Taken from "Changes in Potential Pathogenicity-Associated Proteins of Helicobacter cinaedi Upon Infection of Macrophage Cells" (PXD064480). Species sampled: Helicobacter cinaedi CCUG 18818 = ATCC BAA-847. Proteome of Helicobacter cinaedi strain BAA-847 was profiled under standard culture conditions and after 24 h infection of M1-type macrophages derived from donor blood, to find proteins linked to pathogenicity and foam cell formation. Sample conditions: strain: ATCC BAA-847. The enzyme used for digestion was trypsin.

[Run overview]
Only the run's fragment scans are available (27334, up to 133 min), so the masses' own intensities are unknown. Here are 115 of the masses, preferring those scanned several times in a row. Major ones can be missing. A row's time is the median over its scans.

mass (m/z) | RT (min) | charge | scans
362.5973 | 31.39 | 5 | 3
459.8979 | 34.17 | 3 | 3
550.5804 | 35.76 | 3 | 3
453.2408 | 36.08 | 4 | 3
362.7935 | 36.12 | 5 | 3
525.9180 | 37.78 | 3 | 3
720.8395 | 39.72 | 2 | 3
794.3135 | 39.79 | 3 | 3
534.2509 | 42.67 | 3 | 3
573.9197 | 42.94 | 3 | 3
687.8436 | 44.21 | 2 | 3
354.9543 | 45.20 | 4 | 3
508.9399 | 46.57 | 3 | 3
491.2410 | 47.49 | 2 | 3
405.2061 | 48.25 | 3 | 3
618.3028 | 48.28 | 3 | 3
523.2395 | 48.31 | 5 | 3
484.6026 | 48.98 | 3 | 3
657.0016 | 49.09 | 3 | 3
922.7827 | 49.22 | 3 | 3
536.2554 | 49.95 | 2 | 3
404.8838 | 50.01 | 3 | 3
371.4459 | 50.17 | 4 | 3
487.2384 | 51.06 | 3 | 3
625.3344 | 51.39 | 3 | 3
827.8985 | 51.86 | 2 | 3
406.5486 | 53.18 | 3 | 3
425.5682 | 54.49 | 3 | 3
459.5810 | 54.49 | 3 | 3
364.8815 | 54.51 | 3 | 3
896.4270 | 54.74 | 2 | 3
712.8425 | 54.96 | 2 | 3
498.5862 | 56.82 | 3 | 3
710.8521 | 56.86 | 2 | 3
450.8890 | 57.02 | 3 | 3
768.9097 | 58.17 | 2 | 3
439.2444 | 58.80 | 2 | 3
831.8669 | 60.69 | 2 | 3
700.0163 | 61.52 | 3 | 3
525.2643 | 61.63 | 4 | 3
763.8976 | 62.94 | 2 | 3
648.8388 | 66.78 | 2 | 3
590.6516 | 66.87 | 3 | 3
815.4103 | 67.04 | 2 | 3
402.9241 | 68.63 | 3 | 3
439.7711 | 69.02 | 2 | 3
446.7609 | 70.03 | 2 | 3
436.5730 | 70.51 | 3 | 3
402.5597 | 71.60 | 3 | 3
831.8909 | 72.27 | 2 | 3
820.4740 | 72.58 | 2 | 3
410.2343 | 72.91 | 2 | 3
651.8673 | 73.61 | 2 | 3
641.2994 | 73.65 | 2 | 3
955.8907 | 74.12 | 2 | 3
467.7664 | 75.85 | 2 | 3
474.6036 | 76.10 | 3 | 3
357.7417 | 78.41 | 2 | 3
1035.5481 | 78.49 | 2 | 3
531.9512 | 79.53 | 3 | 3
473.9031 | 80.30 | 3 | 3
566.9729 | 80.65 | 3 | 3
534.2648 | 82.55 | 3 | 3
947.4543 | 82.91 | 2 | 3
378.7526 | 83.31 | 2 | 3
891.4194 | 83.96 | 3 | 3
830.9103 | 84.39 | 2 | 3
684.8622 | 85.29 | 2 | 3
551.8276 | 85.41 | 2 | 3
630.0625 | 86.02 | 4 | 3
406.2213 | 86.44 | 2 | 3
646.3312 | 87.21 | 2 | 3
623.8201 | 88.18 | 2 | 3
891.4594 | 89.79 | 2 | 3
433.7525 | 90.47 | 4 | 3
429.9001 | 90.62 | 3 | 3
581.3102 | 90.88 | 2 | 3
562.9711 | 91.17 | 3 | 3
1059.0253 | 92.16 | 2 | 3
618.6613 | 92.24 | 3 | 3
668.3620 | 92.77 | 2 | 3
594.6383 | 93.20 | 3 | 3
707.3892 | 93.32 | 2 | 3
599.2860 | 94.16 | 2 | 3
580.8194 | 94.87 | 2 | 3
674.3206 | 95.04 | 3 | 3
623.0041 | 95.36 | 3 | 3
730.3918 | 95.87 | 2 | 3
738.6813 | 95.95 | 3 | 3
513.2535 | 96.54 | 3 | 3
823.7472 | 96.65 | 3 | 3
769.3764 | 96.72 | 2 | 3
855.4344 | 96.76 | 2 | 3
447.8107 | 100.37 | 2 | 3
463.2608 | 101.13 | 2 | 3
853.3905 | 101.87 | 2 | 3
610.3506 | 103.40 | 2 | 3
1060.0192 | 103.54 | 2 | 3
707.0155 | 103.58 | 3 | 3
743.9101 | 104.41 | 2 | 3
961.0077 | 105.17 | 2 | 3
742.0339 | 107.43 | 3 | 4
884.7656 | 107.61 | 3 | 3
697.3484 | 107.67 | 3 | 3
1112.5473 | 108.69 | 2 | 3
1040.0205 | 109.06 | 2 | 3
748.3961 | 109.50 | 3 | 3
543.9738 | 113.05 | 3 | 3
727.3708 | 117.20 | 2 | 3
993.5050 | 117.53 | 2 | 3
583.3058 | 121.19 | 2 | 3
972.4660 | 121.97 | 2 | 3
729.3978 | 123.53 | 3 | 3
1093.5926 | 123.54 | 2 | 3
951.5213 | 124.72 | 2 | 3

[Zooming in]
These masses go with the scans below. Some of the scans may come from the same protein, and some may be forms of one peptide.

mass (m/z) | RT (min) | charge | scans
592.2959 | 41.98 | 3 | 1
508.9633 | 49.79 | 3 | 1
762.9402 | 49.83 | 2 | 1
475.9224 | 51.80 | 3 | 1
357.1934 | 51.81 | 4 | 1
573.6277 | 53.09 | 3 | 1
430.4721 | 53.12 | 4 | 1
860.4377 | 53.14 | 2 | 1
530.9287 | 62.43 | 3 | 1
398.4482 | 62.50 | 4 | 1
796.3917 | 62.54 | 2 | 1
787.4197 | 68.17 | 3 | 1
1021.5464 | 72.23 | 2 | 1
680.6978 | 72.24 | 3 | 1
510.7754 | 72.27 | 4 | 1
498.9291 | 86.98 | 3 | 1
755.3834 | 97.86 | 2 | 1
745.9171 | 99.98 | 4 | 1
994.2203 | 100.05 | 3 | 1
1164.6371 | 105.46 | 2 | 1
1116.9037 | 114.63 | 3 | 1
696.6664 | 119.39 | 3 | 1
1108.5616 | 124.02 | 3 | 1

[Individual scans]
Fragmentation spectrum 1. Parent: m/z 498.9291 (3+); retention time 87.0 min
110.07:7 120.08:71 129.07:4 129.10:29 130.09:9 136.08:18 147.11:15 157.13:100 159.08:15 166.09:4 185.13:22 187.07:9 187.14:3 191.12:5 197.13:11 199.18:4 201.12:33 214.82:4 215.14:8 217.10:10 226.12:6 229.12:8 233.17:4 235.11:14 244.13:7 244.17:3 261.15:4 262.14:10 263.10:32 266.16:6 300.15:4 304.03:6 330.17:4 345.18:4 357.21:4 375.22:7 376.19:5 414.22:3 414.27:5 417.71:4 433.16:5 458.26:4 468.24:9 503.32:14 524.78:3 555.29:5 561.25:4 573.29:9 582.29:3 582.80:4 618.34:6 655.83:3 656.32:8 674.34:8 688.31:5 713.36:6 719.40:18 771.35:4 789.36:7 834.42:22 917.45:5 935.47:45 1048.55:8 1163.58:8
Top candidate: no confident match

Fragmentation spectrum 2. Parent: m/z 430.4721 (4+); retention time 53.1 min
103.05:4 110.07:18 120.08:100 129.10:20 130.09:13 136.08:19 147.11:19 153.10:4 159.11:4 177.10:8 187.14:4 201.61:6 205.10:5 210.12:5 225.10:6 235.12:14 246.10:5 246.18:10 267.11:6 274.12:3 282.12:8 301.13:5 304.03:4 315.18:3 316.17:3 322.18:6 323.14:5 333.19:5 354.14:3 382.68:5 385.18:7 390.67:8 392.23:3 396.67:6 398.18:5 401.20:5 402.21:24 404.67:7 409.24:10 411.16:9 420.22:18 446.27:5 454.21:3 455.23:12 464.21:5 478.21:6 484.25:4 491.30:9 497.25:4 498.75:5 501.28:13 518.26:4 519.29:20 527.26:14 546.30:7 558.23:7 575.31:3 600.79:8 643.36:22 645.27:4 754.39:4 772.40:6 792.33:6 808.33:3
Top candidate: KGFSVFGSHEPHYVK
Match probability: 0.99
Peak identities: y(1) 147.11 | y(2) 246.18 | y(3) 409.24 | y(4) 546.30 | y(5) 643.36 | y(5)^2+ 322.18 | y(6) 772.40 | y(7)^2+ 455.23 | y(8)^2+ 498.75 | y(9)^2+ 527.26 | y(10)^2+ 600.79 | b(3) 333.19 | b(4) 420.22 | b(5) 519.29 | y(1)-H2O 129.10 | y(1)-NH3 130.09 | y(6)-H2O 754.39 | y(9)-H2O^2+ 518.26 | b(3)-H2O 315.18 | b(3)-NH3 316.17 | b(4)-H2O 402.21 | b(4)-H2O^2+ 201.61 | b(5)-H2O 501.28 | a(4) 392.23 | a(5) 491.30 | int. GF-CO 177.10 | int. GF 205.10 | int. SH 225.10 | int. PH 235.12 | int. HE 267.11 | int. GSH 282.12 | int. HY 301.13 | int. SHE 354.14 | int. PHY 398.18 | int. GSHE 411.16 | int. PHYV 497.25 | imm H 110.07 | imm F 120.08 | imm Y 136.08

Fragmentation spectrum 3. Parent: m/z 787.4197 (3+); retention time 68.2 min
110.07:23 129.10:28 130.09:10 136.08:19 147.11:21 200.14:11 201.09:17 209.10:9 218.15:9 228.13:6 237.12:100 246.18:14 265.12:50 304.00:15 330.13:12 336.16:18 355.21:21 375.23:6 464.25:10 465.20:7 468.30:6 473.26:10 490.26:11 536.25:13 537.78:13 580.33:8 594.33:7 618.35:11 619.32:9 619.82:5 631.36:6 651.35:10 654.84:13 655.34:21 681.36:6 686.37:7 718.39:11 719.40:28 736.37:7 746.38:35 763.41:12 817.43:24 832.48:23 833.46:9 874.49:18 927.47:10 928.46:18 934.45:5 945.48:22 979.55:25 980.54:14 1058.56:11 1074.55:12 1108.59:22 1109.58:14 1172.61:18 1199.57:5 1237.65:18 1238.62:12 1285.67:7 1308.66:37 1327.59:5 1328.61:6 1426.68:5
Top candidate: YRSEPLKAEINIQGEYIHAK with an M+1 precursor
Match probability: 0.99
Peak identities: y(1) 147.11 | y(2) 218.15 | y(3) 355.21 | y(4) 468.30 | y(5) 631.36 | y(7) 817.43 | y(8) 945.48 | y(9) 1058.56 | y(10) 1172.61 | y(11) 1285.67 | b(4) 536.25 | b(6) 746.38 | b(7) 874.49 | b(8)^2+ 473.26 | b(9) 1074.55 | b(9)^2+ 537.78 | b(10)^2+ 594.33 | b(11)^2+ 651.35 | y(1)-H2O 129.10 | y(1)-NH3 130.09 | y(2)-H2O 200.14 | y(8)-H2O 927.47 | y(8)-NH3 928.46 | b(8)-H2O^2+ 464.25 | b(13)-NH3^2+ 763.41 | a(6) 718.39 | imm H 110.07 | imm Y 136.08 | a(6) M+1 719.40

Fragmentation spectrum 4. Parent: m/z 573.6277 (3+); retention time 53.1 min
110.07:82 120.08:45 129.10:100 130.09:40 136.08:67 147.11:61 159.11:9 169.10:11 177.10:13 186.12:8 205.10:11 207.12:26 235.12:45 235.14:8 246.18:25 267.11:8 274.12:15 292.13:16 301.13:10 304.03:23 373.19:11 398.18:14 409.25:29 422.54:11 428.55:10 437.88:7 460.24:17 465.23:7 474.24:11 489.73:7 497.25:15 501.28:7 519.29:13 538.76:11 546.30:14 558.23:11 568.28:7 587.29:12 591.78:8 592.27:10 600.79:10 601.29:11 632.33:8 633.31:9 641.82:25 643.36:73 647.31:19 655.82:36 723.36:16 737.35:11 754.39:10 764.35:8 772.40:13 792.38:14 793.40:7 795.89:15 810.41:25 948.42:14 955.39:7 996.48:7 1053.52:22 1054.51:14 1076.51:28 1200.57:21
The same neutral mass as scan 2, at another charge and at about the same time. Shared peaks include scan 2's b(5), y(1), y(2), y(3), y(4), y(5), y(6) and y(10)^2+.
Top candidate: KGFSVFGSHEPHYVK
Match probability: 0.99
Peak identities: y(1) 147.11 | y(2) 246.18 | y(3) 409.25 | y(4) 546.30 | y(5) 643.36 | y(6) 772.40 | y(8) 996.48 | y(9) 1053.52 | y(10) 1200.57 | y(10)^2+ 600.79 | y(14)^2+ 795.89 | b(2) 186.12 | b(5) 519.29 | b(8) 810.41 | b(9)^2+ 474.24 | b(10) 1076.51 | b(10)^2+ 538.76 | b(11)^2+ 587.29 | b(12)^2+ 655.82 | b(13)^2+ 737.35 | y(1)-H2O 129.10 | y(1)-NH3 130.09 | y(6)-H2O 754.39 | y(11)-NH3^2+ 641.82 | b(2)-NH3 169.10 | b(5)-H2O 501.28 | b(9)-H2O^2+ 465.23 | b(12)-NH3^2+ 647.31 | int. GF-CO 177.10 | int. GF 205.10 | int. PH-CO 207.12 | int. PH 235.12 | int. HE 267.11 | int. GFS-H2O 274.12 | int. GFS 292.13 | int. HY 301.13 | int. PHY 398.18 | int. PHYV 497.25 | imm H 110.07 | imm F 120.08 | imm Y 136.08 | y(10)^2+ M+1 601.29

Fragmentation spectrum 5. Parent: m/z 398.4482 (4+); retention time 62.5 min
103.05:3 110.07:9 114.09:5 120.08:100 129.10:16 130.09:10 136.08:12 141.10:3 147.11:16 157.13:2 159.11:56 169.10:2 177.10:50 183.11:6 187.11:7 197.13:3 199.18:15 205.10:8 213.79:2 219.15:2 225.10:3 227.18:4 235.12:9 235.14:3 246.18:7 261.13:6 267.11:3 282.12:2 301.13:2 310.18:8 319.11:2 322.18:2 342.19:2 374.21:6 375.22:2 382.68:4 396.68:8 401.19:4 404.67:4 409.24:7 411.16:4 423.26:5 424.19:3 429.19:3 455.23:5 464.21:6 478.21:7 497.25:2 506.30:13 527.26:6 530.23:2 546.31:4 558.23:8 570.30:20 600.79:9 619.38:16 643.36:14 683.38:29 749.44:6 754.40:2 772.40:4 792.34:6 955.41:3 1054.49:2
Against scan 2, the neutral mass is about 128.10 Da lighter. Shared peaks include scan 2's y(3), y(4), y(5), y(5)^2+, y(6), y(7)^2+, y(9)^2+ and y(10)^2+. Shifted by that mass: scan 2's b(3) to 205.10 (b(2) here).
Top candidate: GFSVFGSHEPHYVK
Match probability: 0.99
Peak identities: y(1) 147.11 | y(2) 246.18 | y(3) 409.24 | y(4) 546.31 | y(5) 643.36 | y(5)^2+ 322.18 | y(6) 772.40 | y(7)^2+ 455.23 | y(9)^2+ 527.26 | y(10)^2+ 600.79 | b(2) 205.10 | y(1)-H2O 129.10 | y(1)-NH3 130.09 | y(6)-H2O 754.40 | b(8)-H2O^2+ 401.19 | a(2) 177.10 | int. SV-CO 159.11 | int. SV-H2O 169.10 | int. SV 187.11 | int. SH 225.10 | int. PH 235.12 | int. HE 267.11 | int. GSH 282.12 | int. HY 301.13 | int. GSHE 411.16 | int. FGSH 429.19 | int. PHYV 497.25 | imm H 110.07 | imm F 120.08 | imm Y 136.08

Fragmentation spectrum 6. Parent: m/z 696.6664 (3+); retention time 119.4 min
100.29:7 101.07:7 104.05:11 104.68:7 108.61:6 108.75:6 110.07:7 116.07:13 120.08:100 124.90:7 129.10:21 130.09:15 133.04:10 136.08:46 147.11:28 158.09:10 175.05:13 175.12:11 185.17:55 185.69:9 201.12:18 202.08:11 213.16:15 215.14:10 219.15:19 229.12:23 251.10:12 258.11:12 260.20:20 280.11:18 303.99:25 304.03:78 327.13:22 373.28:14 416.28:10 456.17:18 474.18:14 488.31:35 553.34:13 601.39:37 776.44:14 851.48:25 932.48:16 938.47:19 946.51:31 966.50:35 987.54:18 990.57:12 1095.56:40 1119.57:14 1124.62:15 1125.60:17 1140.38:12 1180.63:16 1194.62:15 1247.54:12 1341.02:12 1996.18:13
Top candidate: ESQEIC[Carbamidomethyl]FVEDSYIDILK
Match probability: 0.99
Peak identities: y(1) 147.11 | y(2) 260.20 | y(3) 373.28 | y(4) 488.31 | y(5) 601.39 | y(7) 851.48 | y(8) 966.50 | y(9) 1095.56 | y(10) 1194.62 | b(4) 474.18 | y(1)-H2O 129.10 | y(1)-NH3 130.09 | b(3)-H2O 327.13 | b(4)-H2O 456.17 | int. VE-CO 201.12 | int. VE 229.12 | int. SY 251.10 | int. QE 258.11 | imm Q 101.07 | imm F 120.08 | imm C(cam) 133.04 | imm Y 136.08

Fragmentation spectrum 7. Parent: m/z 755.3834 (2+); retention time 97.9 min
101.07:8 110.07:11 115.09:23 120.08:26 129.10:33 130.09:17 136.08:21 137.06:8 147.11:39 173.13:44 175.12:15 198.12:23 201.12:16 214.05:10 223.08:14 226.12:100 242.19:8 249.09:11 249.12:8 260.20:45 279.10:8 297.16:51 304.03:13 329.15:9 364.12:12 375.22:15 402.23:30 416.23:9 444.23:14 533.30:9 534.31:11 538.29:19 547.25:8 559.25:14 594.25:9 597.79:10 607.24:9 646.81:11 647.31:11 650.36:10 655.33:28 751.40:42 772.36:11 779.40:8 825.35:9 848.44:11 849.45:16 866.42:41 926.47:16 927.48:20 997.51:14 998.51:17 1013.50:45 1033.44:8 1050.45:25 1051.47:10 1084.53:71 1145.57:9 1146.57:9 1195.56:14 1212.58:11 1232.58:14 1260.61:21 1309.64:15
Top candidate: SLPQAFDGGVYDIK
Match probability: 0.99
Peak identities: y(1) 147.11 | y(2) 260.20 | y(3) 375.22 | y(4) 538.29 | y(7) 751.40 | y(8) 866.42 | y(9) 1013.50 | y(10) 1084.53 | y(11) 1212.58 | y(12) 1309.64 | y(12)^2+ 655.33 | b(2) 201.12 | y(1)-H2O 129.10 | y(1)-NH3 130.09 | y(2)-H2O 242.19 | y(11)-NH3 1195.56 | y(11)-H2O^2+ 597.79 | y(12)-NH3^2+ 646.81 | a(2) 173.13 | int. PQ-CO 198.12 | int. PQ 226.12 | int. YD 279.10 | int. PQA 297.16 | int. DGGV 329.15 | int. PQAF 444.23 | int. PQAFD 559.25 | imm Q 101.07 | imm F 120.08 | imm Y 136.08 | y(12)-NH3^2+ M+1 647.31
Probably mixed in: TM[Oxidation]DFAFEAQIYR (2+, m/z 754.35): y(1) 175.12 | b(2) 249.09 | b(3) 364.12 | y(5) 650.36 | y(6) 779.40 | y(7) 926.47 | y(8) 997.51

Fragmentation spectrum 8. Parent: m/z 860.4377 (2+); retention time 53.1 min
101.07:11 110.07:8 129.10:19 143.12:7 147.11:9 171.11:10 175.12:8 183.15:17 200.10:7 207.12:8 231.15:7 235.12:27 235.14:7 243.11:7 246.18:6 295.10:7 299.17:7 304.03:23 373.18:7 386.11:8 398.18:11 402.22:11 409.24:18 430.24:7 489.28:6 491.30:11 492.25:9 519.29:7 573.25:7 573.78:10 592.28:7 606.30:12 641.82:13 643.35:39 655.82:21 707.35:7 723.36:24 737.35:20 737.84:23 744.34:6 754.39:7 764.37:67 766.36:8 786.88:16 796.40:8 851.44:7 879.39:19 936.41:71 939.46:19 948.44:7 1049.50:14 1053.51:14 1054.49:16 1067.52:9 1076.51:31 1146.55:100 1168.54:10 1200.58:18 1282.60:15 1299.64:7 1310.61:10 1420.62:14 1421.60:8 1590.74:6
Top candidate: KGFSVFGSHEPHYVK with an M+1 precursor
Match probability: 0.99
Peak identities: y(1) 147.11 | y(2) 246.18 | y(3) 409.24 | y(5) 643.35 | y(9) 1053.51 | y(10) 1200.58 | y(11) 1299.64 | y(14) 1590.74 | b(5) 519.29 | b(10) 1076.51 | b(12) 1310.61 | b(12)^2+ 655.82 | b(13)^2+ 737.35 | b(14)^2+ 786.88 | y(1)-H2O 129.10 | y(6)-H2O 754.39 | y(10)-NH3^2+ 592.28 | y(11)-NH3 1282.60 | y(11)-NH3^2+ 641.82 | b(4)-H2O 402.22 | a(5) 491.30 | precursor-NH3^2+ 851.44 | int. PHY 398.18 | imm H 110.07

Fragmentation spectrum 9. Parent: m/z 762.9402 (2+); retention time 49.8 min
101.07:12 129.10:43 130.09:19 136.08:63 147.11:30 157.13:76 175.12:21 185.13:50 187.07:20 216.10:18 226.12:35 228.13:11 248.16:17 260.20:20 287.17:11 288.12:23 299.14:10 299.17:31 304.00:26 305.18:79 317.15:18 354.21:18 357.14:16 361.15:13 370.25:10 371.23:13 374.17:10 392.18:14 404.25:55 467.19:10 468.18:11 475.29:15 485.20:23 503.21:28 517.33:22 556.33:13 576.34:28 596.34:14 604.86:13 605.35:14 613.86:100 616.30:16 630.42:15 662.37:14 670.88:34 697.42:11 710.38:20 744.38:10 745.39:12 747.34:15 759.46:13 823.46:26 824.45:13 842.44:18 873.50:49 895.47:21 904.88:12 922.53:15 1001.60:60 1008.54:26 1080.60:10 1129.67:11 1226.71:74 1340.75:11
Top candidate: AINPQKNEIIVGTK
Match probability: 0.99
Peak identities: y(1) 147.11 | y(2) 248.16 | y(3) 305.18 | y(4) 404.25 | y(5) 517.33 | y(6) 630.42 | y(7) 759.46 | y(8) 873.50 | y(9) 1001.60 | y(10) 1129.67 | y(11) 1226.71 | y(11)^2+ 613.86 | y(12) 1340.75 | y(12)^2+ 670.88 | b(2) 185.13 | b(3) 299.17 | b(9) 1008.54 | y(1)-H2O 129.10 | y(1)-NH3 130.09 | y(3)-H2O 287.17 | y(7)-H2O^2+ 371.23 | y(10)-H2O^2+ 556.33 | y(11)-H2O^2+ 604.86 | y(11)-NH3^2+ 605.35 | y(12)-NH3^2+ 662.37 | a(2) 157.13 | int. PQ 226.12 | int. IN 228.13 | int. PQK 354.21 | int. PQKNEI 710.38 | imm Q 101.07

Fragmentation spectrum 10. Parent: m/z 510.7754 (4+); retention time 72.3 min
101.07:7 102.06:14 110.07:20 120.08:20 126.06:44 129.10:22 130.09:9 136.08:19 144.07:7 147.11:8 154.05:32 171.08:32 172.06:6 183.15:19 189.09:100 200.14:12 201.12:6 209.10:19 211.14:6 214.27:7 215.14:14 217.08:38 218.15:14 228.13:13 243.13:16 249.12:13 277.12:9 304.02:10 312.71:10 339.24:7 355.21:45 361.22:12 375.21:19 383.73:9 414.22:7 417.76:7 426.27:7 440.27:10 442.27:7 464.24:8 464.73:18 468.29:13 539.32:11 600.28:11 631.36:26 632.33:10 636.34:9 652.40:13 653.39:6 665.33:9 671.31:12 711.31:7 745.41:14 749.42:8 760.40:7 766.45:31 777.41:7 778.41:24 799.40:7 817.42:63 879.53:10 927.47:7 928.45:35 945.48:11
Top candidate: SEPLKAEINIQGEYIHAK
Match probability: 0.99
Peak identities: y(1) 147.11 | y(2) 218.15 | y(3) 355.21 | y(4) 468.29 | y(5) 631.36 | y(6) 760.40 | y(7) 817.42 | y(8) 945.48 | b(2) 217.08 | y(1)-H2O 129.10 | y(1)-NH3 130.09 | y(2)-H2O 200.14 | y(2)-NH3 201.12 | y(7)-H2O 799.40 | y(8)-H2O 927.47 | y(8)-NH3 928.45 | y(8)-H2O^2+ 464.24 | y(8)-NH3^2+ 464.73 | b(12)-NH3^2+ 632.33 | a(2) 189.09 | int. PL-CO 183.15 | int. HA 209.10 | int. PL 211.14 | int. EI-CO 215.14 | int. IN 228.13 | int. EI 243.13 | int. PLK 339.24 | int. YIH 414.22 | int. LKAE 442.27 | int. PLKAE 539.32 | int. PLKAEI 652.40 | imm Q 101.07 | imm E 102.06 | imm H 110.07 | imm Y 136.08

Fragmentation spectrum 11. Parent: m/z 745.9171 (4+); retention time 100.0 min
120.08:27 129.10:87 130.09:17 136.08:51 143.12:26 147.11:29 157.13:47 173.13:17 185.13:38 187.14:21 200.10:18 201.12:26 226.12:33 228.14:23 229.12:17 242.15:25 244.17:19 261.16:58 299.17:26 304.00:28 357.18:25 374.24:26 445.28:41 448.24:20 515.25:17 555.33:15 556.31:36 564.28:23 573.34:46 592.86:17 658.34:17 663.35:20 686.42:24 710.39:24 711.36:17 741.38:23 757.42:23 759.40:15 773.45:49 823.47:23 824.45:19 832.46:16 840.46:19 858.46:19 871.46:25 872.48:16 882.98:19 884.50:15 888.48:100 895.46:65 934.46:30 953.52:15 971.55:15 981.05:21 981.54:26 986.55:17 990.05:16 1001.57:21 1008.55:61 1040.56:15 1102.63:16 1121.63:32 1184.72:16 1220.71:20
Top candidate: AINPQKNEIIVGTKEELTIDSIQALNK with an M+1 precursor
Match probability: 0.99
Peak identities: y(1) 147.11 | y(2) 261.16 | y(3) 374.24 | y(4) 445.28 | y(5) 573.34 | y(6) 686.42 | y(7) 773.45 | y(8) 888.48 | y(9) 1001.57 | y(10) 1102.63 | y(18)^2+ 986.55 | b(2) 185.13 | b(3) 299.17 | b(8) 895.46 | b(8)^2+ 448.24 | b(9) 1008.55 | b(10) 1121.63 | b(11) 1220.71 | b(16)^2+ 882.98 | b(18)^2+ 990.05 | y(1)-H2O 129.10 | y(1)-NH3 130.09 | y(5)-NH3 556.31 | y(8)-NH3 871.46 | b(18)-H2O^2+ 981.05 | b(18)-NH3^2+ 981.54 | a(2) 157.13 | int. SI-CO 173.13 | int. QA 200.10 | int. SI 201.12 | int. PQ 226.12 | int. IN 228.14 | int. ID 229.12 | int. IQ 242.15 | int. NEI 357.18 | int. PQKNEI 710.39

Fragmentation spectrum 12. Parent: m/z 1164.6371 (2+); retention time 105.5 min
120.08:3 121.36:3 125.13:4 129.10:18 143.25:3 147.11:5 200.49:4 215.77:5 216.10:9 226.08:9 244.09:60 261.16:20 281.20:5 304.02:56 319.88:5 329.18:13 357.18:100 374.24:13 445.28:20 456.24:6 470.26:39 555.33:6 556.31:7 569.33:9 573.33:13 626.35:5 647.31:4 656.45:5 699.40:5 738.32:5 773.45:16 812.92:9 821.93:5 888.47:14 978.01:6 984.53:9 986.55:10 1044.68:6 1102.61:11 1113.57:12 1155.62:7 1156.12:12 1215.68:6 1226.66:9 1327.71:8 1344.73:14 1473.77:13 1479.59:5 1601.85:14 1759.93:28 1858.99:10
Top candidate: NEIIVGTKEELTIDSIQALNK
Match probability: 0.99
Peak identities: y(1) 147.11 | y(2) 261.16 | y(3) 374.24 | y(4) 445.28 | y(5) 573.33 | y(7) 773.45 | y(8) 888.47 | y(10) 1102.61 | y(11) 1215.68 | y(12) 1344.73 | y(13) 1473.77 | y(14) 1601.85 | y(16) 1759.93 | y(17) 1858.99 | y(18)^2+ 986.55 | b(2) 244.09 | b(3) 357.18 | b(4) 470.26 | b(5) 569.33 | b(6) 626.35 | b(9) 984.53 | b(10) 1113.57 | b(11) 1226.66 | b(12) 1327.71 | b(15)^2+ 821.93 | b(18)^2+ 978.01 | y(1)-H2O 129.10 | y(5)-NH3 556.31 | b(2)-H2O 226.08 | b(15)-H2O^2+ 812.92 | a(2) 216.10 | a(3) 329.18 | precursor-H2O^2+ 1155.62 | precursor-NH3^2+ 1156.12

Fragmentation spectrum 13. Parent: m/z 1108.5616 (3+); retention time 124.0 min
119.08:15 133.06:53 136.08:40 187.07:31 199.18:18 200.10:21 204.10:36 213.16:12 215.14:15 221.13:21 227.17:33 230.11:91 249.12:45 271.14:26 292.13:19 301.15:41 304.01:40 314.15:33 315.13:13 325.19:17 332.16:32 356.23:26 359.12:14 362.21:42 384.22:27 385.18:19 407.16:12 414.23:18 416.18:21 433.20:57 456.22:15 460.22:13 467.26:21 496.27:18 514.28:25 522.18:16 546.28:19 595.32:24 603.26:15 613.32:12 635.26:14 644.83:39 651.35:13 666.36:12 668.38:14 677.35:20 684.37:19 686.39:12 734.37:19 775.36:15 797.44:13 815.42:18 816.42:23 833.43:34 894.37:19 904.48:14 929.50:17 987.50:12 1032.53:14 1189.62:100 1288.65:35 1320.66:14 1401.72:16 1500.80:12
Top candidate: LLESAYGVAQGQALVLYQDDC[Carbamidomethyl]VLGGGVITQAN with an M+1 precursor
Match probability: 0.99
Peak identities: y(1) 133.06 | y(2) 204.10 | y(3) 332.16 | y(4) 433.20 | y(5) 546.28 | y(9) 816.42 | y(10) 929.50 | b(2) 227.17 | b(5) 514.28 | b(6) 677.35 | b(7) 734.37 | b(8) 833.43 | b(9) 904.48 | b(10) 1032.53 | b(13) 1288.65 | b(14) 1401.72 | b(15) 1500.80 | y(2)-NH3 187.07 | y(3)-H2O 314.15 | y(3)-NH3 315.13 | y(4)-NH3 416.18 | y(7)-H2O 684.37 | b(5)-H2O 496.27 | b(8)-H2O 815.42 | a(2) 199.18 | int. AQ 200.10 | int. LV 213.16 | int. IT 215.14 | int. TQ 230.11 | int. GGGV 271.14 | int. YQ 292.13 | int. TQA 301.15 | int. QDD 359.12 | int. AQGQ 385.18 | int. YQD 407.16 | int. ITQA 414.23 | int. YQDD 522.18 | imm Y 136.08

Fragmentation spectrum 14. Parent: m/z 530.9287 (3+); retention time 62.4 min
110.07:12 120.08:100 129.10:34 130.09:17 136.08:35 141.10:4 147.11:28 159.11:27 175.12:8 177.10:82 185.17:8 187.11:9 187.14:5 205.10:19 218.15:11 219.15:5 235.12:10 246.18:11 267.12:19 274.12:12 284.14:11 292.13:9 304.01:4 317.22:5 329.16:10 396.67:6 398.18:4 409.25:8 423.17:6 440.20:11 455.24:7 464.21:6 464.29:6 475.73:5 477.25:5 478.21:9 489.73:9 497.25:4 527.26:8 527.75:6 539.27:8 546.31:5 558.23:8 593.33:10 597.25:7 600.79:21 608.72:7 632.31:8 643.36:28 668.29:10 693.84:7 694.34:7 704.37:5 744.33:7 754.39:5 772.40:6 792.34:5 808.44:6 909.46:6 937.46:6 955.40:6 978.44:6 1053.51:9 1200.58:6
Same neutral mass as scan 5, at another charge and at about the same time. The peaks in common include scan 5's y(2), y(3), y(4), y(5), y(6), y(7)^2+, y(9)^2+ and y(10)^2+.
Top candidate: GFSVFGSHEPHYVK
Match probability: 0.99
Peak identities: y(1) 147.11 | y(2) 246.18 | y(3) 409.25 | y(4) 546.31 | y(5) 643.36 | y(6) 772.40 | y(7) 909.46 | y(7)^2+ 455.24 | y(9) 1053.51 | y(9)^2+ 527.26 | y(10) 1200.58 | y(10)^2+ 600.79 | y(12)^2+ 693.84 | b(2) 205.10 | b(3) 292.13 | y(1)-H2O 129.10 | y(1)-NH3 130.09 | y(6)-H2O 754.39 | b(3)-H2O 274.12 | a(2) 177.10 | int. SV-CO 159.11 | int. SV 187.11 | int. PH 235.12 | int. PHY 398.18 | int. PHYV 497.25 | imm H 110.07 | imm F 120.08 | imm Y 136.08

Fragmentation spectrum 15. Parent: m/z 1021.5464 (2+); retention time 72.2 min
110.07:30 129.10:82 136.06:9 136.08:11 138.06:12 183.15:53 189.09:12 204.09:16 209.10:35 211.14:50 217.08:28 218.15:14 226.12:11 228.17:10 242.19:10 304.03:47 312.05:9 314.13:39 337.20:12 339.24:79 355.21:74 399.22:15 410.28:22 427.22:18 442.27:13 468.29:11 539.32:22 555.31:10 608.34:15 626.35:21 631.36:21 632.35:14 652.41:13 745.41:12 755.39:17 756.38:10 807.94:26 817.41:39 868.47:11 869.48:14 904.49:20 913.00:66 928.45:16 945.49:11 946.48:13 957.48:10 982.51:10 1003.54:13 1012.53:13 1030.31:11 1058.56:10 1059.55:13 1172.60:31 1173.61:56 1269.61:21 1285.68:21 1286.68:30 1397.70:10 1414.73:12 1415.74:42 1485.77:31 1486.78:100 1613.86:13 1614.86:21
Top candidate: SEPLKAEINIQGEYIHAK with an M+2 precursor
Match probability: 0.99
Peak identities: y(2) 218.15 | y(3) 355.21 | y(4) 468.29 | y(5) 631.36 | y(7) 817.41 | y(8) 945.49 | y(9) 1058.56 | y(10) 1172.60 | y(11) 1285.68 | y(12) 1414.73 | y(13) 1485.77 | y(14) 1613.86 | b(2) 217.08 | b(3) 314.13 | b(4) 427.22 | b(5) 555.31 | b(6) 626.35 | b(7) 755.39 | b(8) 868.47 | b(9) 982.51 | y(1)-H2O 129.10 | y(3)-H2O 337.20 | y(8)-NH3 928.45 | y(12)-NH3 1397.70 | b(6)-H2O 608.34 | a(2) 189.09 | int. PLK 339.24 | int. PLKA 410.28 | int. LKAE 442.27 | int. PLKAE 539.32 | int. PLKAEI 652.41 | imm H 110.07 | imm Y 136.08 | b(8) M+1 869.48 | y(9) M+1 1059.55 | y(10) M+1 1173.61 | y(11) M+1 1286.68 | y(12) M+1 1415.74 | y(13) M+1 1486.78 | y(14) M+1 1614.86

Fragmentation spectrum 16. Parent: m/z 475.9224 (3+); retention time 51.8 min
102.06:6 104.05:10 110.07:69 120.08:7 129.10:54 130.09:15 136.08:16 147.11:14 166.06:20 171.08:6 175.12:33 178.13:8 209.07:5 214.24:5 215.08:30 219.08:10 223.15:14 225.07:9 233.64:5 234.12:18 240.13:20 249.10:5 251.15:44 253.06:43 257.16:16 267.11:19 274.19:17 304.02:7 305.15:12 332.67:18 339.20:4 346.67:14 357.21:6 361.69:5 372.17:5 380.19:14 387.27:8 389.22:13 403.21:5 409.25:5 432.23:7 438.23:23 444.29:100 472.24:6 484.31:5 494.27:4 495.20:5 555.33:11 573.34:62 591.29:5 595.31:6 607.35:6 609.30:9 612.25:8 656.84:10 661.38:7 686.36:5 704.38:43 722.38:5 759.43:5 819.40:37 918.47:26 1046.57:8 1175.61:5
Top candidate: LHEKVDMEGIVR
Match probability: 0.99
Peak identities: y(1) 175.12 | y(2) 274.19 | y(3) 387.27 | y(4) 444.29 | y(5) 573.34 | y(6) 704.38 | y(7) 819.40 | y(8) 918.47 | y(9) 1046.57 | y(10) 1175.61 | y(11)^2+ 656.84 | y(11)^3+ 438.23 | b(2) 251.15 | b(3) 380.19 | b(5) 607.35 | b(6) 722.38 | b(6)^2+ 361.69 | y(2)-NH3 257.16 | y(5)-H2O 555.33 | y(6)-H2O 686.36 | a(2) 223.15 | int. HE-H2O 249.10 | int. HE 267.11 | int. EKV-H2O 339.20 | int. EKV 357.21 | int. EKVD 472.24 | int. HEKV 494.27 | imm E 102.06 | imm M 104.05 | imm H 110.07

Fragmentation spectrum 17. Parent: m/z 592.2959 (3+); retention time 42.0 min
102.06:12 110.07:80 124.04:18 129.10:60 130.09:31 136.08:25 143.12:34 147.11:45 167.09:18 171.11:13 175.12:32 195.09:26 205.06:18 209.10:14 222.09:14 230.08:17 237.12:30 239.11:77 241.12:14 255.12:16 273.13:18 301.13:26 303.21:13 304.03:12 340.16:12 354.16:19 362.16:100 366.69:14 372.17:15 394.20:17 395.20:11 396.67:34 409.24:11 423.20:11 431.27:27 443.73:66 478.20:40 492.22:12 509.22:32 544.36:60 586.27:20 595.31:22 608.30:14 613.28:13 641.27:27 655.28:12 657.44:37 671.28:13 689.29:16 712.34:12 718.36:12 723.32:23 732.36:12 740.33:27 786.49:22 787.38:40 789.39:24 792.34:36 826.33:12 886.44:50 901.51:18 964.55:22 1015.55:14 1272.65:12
Top candidate: THTYGEANDEILQKR
Match probability: 0.99
Peak identities: y(1) 175.12 | y(2) 303.21 | y(3) 431.27 | y(4) 544.36 | y(5) 657.44 | y(6) 786.49 | y(7) 901.51 | y(8) 1015.55 | y(11) 1272.65 | y(12)^2+ 718.36 | b(2) 239.11 | b(3) 340.16 | b(6) 689.29 | b(6)-H2O 671.28 | imm E 102.06 | imm H 110.07 | imm Y 136.08

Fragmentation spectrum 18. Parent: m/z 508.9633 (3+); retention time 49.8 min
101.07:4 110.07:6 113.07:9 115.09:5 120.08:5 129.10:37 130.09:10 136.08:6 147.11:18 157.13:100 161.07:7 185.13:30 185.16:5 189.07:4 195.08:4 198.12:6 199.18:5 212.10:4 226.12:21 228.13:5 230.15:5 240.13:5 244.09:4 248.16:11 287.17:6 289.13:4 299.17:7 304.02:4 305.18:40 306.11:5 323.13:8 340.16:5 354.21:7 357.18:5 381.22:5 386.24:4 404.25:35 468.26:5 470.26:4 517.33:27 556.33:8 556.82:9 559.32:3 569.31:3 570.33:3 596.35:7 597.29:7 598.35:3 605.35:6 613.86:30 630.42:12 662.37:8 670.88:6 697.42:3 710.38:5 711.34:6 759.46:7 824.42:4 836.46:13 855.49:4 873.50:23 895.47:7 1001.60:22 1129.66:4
Same neutral mass as scan 9, at another charge and at about the same time. Shared peaks include scan 9's y(5), y(6), y(7), y(8), y(9), y(10), y(11)^2+ and y(12)^2+.
Top candidate: AINPQKNEIIVGTK
Match probability: 0.99
Peak identities: y(1) 147.11 | y(2) 248.16 | y(3) 305.18 | y(4) 404.25 | y(5) 517.33 | y(6) 630.42 | y(7) 759.46 | y(8) 873.50 | y(9) 1001.60 | y(10) 1129.66 | y(11)^2+ 613.86 | y(12)^2+ 670.88 | b(2) 185.13 | b(3) 299.17 | b(8) 895.47 | y(1)-H2O 129.10 | y(1)-NH3 130.09 | y(2)-H2O 230.15 | y(3)-H2O 287.17 | y(4)-H2O 386.24 | y(8)-H2O 855.49 | y(10)-H2O^2+ 556.33 | y(10)-NH3^2+ 556.82 | y(11)-NH3^2+ 605.35 | y(12)-NH3^2+ 662.37 | a(2) 157.13 | int. PQ-CO 198.12 | int. NP 212.10 | int. PQ 226.12 | int. IN 228.13 | int. NE 244.09 | int. NPQ 340.16 | int. PQK 354.21 | int. NEI 357.18 | int. NPQK 468.26 | int. NEII 470.26 | int. PQKNEI 710.38 | imm Q 101.07

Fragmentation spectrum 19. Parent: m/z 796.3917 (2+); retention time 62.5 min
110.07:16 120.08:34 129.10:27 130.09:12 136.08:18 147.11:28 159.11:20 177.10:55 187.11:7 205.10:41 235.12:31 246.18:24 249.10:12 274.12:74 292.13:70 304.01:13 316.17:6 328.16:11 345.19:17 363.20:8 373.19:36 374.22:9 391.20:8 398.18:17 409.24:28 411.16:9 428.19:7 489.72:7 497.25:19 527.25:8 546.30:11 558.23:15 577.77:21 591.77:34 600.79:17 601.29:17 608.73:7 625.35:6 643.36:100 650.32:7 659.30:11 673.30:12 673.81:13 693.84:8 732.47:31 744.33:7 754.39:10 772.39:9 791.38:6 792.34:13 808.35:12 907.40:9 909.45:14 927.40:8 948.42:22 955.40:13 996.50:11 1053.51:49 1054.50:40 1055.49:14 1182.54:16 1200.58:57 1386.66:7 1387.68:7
Top candidate: GFSVFGSHEPHYVK with an M+1 precursor
Match probability: 0.99
Peak identities: y(1) 147.11 | y(2) 246.18 | y(3) 409.24 | y(4) 546.30 | y(5) 643.36 | y(6) 772.39 | y(7) 909.45 | y(8) 996.50 | y(9) 1053.51 | y(9)^2+ 527.25 | y(10) 1200.58 | y(10)^2+ 600.79 | y(11)^2+ 650.32 | y(12) 1386.66 | y(12)^2+ 693.84 | b(2) 205.10 | b(3) 292.13 | b(4) 391.20 | b(9) 948.42 | b(11) 1182.54 | b(11)^2+ 591.77 | b(12)^2+ 673.30 | y(1)-H2O 129.10 | y(1)-NH3 130.09 | y(6)-H2O 754.39 | b(3)-H2O 274.12 | b(4)-H2O 373.19 | a(2) 177.10 | a(4) 363.20 | int. SV-CO 159.11 | int. SV 187.11 | int. PH 235.12 | int. PHY 398.18 | int. GSHE 411.16 | int. PHYV 497.25 | imm H 110.07 | imm F 120.08 | imm Y 136.08 | y(10)^2+ M+1 601.29 | b(12)^2+ M+1 673.81

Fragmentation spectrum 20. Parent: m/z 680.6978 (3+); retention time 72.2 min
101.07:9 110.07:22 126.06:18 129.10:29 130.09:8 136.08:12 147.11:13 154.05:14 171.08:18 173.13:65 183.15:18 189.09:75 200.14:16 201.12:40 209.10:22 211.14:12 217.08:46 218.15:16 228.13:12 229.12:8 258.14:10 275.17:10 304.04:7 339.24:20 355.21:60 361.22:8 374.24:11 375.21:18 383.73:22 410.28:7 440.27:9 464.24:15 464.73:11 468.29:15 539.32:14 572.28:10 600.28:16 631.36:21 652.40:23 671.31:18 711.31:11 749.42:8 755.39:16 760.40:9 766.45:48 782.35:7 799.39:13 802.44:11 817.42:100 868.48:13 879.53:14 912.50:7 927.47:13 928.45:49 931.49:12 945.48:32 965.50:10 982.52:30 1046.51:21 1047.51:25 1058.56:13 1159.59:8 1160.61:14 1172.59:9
The same neutral mass as scan 10, in a different charge state and at about the same time. The peaks in common include scan 10's y(1), y(2), y(3), y(4), y(5), y(6), y(7) and y(8).
Top candidate: SEPLKAEINIQGEYIHAK
Match probability: 0.99
Peak identities: y(1) 147.11 | y(2) 218.15 | y(3) 355.21 | y(4) 468.29 | y(5) 631.36 | y(6) 760.40 | y(7) 817.42 | y(8) 945.48 | y(9) 1058.56 | y(10) 1172.59 | y(16)^2+ 912.50 | b(2) 217.08 | b(7) 755.39 | b(8) 868.48 | b(9) 982.52 | y(1)-H2O 129.10 | y(1)-NH3 130.09 | y(2)-H2O 200.14 | y(2)-NH3 201.12 | y(8)-H2O 927.47 | y(8)-NH3 928.45 | y(8)-H2O^2+ 464.24 | y(8)-NH3^2+ 464.73 | b(9)-NH3 965.50 | a(2) 189.09 | int. PL-CO 183.15 | int. HA 209.10 | int. PL 211.14 | int. IN 228.13 | int. PLK 339.24 | int. PLKA 410.28 | int. PLKAEI 652.40 | imm Q 101.07 | imm H 110.07 | imm Y 136.08

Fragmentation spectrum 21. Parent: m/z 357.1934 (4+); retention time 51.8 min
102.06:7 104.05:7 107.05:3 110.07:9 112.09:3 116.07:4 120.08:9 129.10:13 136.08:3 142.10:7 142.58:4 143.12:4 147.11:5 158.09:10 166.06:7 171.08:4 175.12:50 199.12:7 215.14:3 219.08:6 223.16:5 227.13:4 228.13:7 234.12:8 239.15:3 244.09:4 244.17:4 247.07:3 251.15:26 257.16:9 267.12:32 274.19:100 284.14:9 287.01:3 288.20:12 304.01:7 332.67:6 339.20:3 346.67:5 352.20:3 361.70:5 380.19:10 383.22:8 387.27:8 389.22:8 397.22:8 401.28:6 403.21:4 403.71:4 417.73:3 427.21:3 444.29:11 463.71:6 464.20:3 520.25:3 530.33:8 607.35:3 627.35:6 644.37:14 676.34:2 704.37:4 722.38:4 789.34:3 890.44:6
Same neutral mass as scan 16, in a different charge state and at about the same time. Recurring here: scan 16's b(5), b(6), b(6)^2+, y(1), y(2), y(3), y(4) and y(6).
Top candidate: LHEKVDMEGIVR
Match probability: 0.99
Peak identities: y(1) 175.12 | y(2) 274.19 | y(3) 387.27 | y(4) 444.29 | y(6) 704.37 | b(2) 251.15 | b(3) 380.19 | b(5) 607.35 | b(6) 722.38 | b(6)^2+ 361.70 | b(7)^2+ 427.21 | b(9)^2+ 520.25 | y(1)-NH3 158.09 | y(2)-NH3 257.16 | a(2) 223.16 | int. DM-CO 219.08 | int. DM 247.07 | imm E 102.06 | imm M 104.05 | imm H 110.07 | imm R-NH3 112.09

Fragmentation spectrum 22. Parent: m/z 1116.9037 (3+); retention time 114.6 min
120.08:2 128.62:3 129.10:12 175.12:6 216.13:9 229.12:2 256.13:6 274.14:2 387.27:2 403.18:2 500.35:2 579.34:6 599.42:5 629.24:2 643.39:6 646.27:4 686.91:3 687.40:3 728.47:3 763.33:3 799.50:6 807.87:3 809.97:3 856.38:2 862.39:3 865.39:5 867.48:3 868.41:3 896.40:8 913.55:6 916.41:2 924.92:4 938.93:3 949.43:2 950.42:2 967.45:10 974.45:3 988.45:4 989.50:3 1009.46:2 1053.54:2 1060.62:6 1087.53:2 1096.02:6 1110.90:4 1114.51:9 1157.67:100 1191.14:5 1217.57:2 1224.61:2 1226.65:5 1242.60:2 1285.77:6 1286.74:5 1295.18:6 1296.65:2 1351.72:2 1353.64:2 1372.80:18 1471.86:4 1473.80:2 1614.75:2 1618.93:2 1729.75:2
Top candidate: no confident match

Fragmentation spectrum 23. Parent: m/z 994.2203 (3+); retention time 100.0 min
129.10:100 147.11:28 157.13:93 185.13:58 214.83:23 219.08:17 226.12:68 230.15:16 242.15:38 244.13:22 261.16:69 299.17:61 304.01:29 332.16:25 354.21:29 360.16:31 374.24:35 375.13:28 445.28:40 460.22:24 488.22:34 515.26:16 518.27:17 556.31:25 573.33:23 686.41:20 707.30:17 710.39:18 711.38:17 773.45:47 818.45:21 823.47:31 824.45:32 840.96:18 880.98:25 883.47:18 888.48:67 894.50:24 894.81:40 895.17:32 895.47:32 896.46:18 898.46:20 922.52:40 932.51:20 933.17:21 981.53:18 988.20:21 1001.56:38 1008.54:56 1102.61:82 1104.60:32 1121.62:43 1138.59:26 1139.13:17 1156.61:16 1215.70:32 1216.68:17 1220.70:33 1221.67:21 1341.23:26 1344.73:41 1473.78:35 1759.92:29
Top candidate: AINPQKNEIIVGTKEELTIDSIQALNK with an M+1 precursor
Match probability: 0.99
Peak identities: y(1) 147.11 | y(2) 261.16 | y(3) 374.24 | y(4) 445.28 | y(5) 573.33 | y(6) 686.41 | y(7) 773.45 | y(8) 888.48 | y(9) 1001.56 | y(10) 1102.61 | y(11) 1215.70 | y(12) 1344.73 | y(13) 1473.78 | y(24)^2+ 1341.23 | y(25)^3+ 932.51 | b(2) 185.13 | b(3) 299.17 | b(8) 895.47 | b(9) 1008.54 | b(10) 1121.62 | b(11) 1220.70 | b(15)^2+ 818.45 | y(1)-H2O 129.10 | y(2)-NH3 244.13 | y(5)-NH3 556.31 | b(10)-NH3 1104.60 | b(18)-NH3^2+ 981.53 | a(2) 157.13 | precursor-NH3^3+ 988.20 | int. PQ 226.12 | int. TK 230.15 | int. IQ 242.15 | int. PQK 354.21 | int. PQKNEI 710.39

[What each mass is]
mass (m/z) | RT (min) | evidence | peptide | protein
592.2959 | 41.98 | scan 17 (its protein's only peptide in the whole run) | THTYGEANDEILQKR | purU (rests on one peptide)
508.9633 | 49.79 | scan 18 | AINPQKNEIIVGTK | mnmA
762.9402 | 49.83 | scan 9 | AINPQKNEIIVGTK | mnmA
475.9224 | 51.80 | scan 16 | LHEKVDMEGIVR | mnmA
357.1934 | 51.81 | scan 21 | LHEKVDMEGIVR | mnmA
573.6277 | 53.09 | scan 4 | KGFSVFGSHEPHYVK | mnmA
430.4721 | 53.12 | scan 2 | KGFSVFGSHEPHYVK | mnmA
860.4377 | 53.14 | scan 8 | KGFSVFGSHEPHYVK with an M+1 precursor | mnmA
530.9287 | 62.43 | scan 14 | GFSVFGSHEPHYVK | mnmA
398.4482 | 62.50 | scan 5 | GFSVFGSHEPHYVK | mnmA
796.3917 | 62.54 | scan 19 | GFSVFGSHEPHYVK with an M+1 precursor | mnmA
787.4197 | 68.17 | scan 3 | YRSEPLKAEINIQGEYIHAK with an M+1 precursor | mnmA
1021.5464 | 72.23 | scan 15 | SEPLKAEINIQGEYIHAK with an M+2 precursor | mnmA
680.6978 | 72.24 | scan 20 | SEPLKAEINIQGEYIHAK | mnmA
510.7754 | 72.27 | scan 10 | SEPLKAEINIQGEYIHAK | mnmA
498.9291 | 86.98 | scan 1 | unknown | -
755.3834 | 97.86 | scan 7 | SLPQAFDGGVYDIK | mnmA
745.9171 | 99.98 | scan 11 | AINPQKNEIIVGTKEELTIDSIQALNK with an M+1 precursor | mnmA
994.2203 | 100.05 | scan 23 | AINPQKNEIIVGTKEELTIDSIQALNK with an M+1 precursor | mnmA
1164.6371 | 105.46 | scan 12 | NEIIVGTKEELTIDSIQALNK | mnmA
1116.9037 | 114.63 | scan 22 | unknown | -
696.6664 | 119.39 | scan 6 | ESQEIC[Carbamidomethyl]FVEDSYIDILK | mnmA
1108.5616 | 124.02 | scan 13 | LLESAYGVAQGQALVLYQDDC[Carbamidomethyl]VLGGGVITQAN with an M+1 precursor | mnmA

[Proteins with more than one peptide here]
- Scans 2, 3, 4, 5, 6, 7, 8, 9, 10, 11, 12, 13, 14, 15, 16, 18, 19, 20, 21 and 23: 11 peptides of tRNA-specific 2-thiouridylase MnmA (mnmA, A0AAI8MPF5). These scans cover residues 187-215, 237-292 and 295-346 of its 346 residues.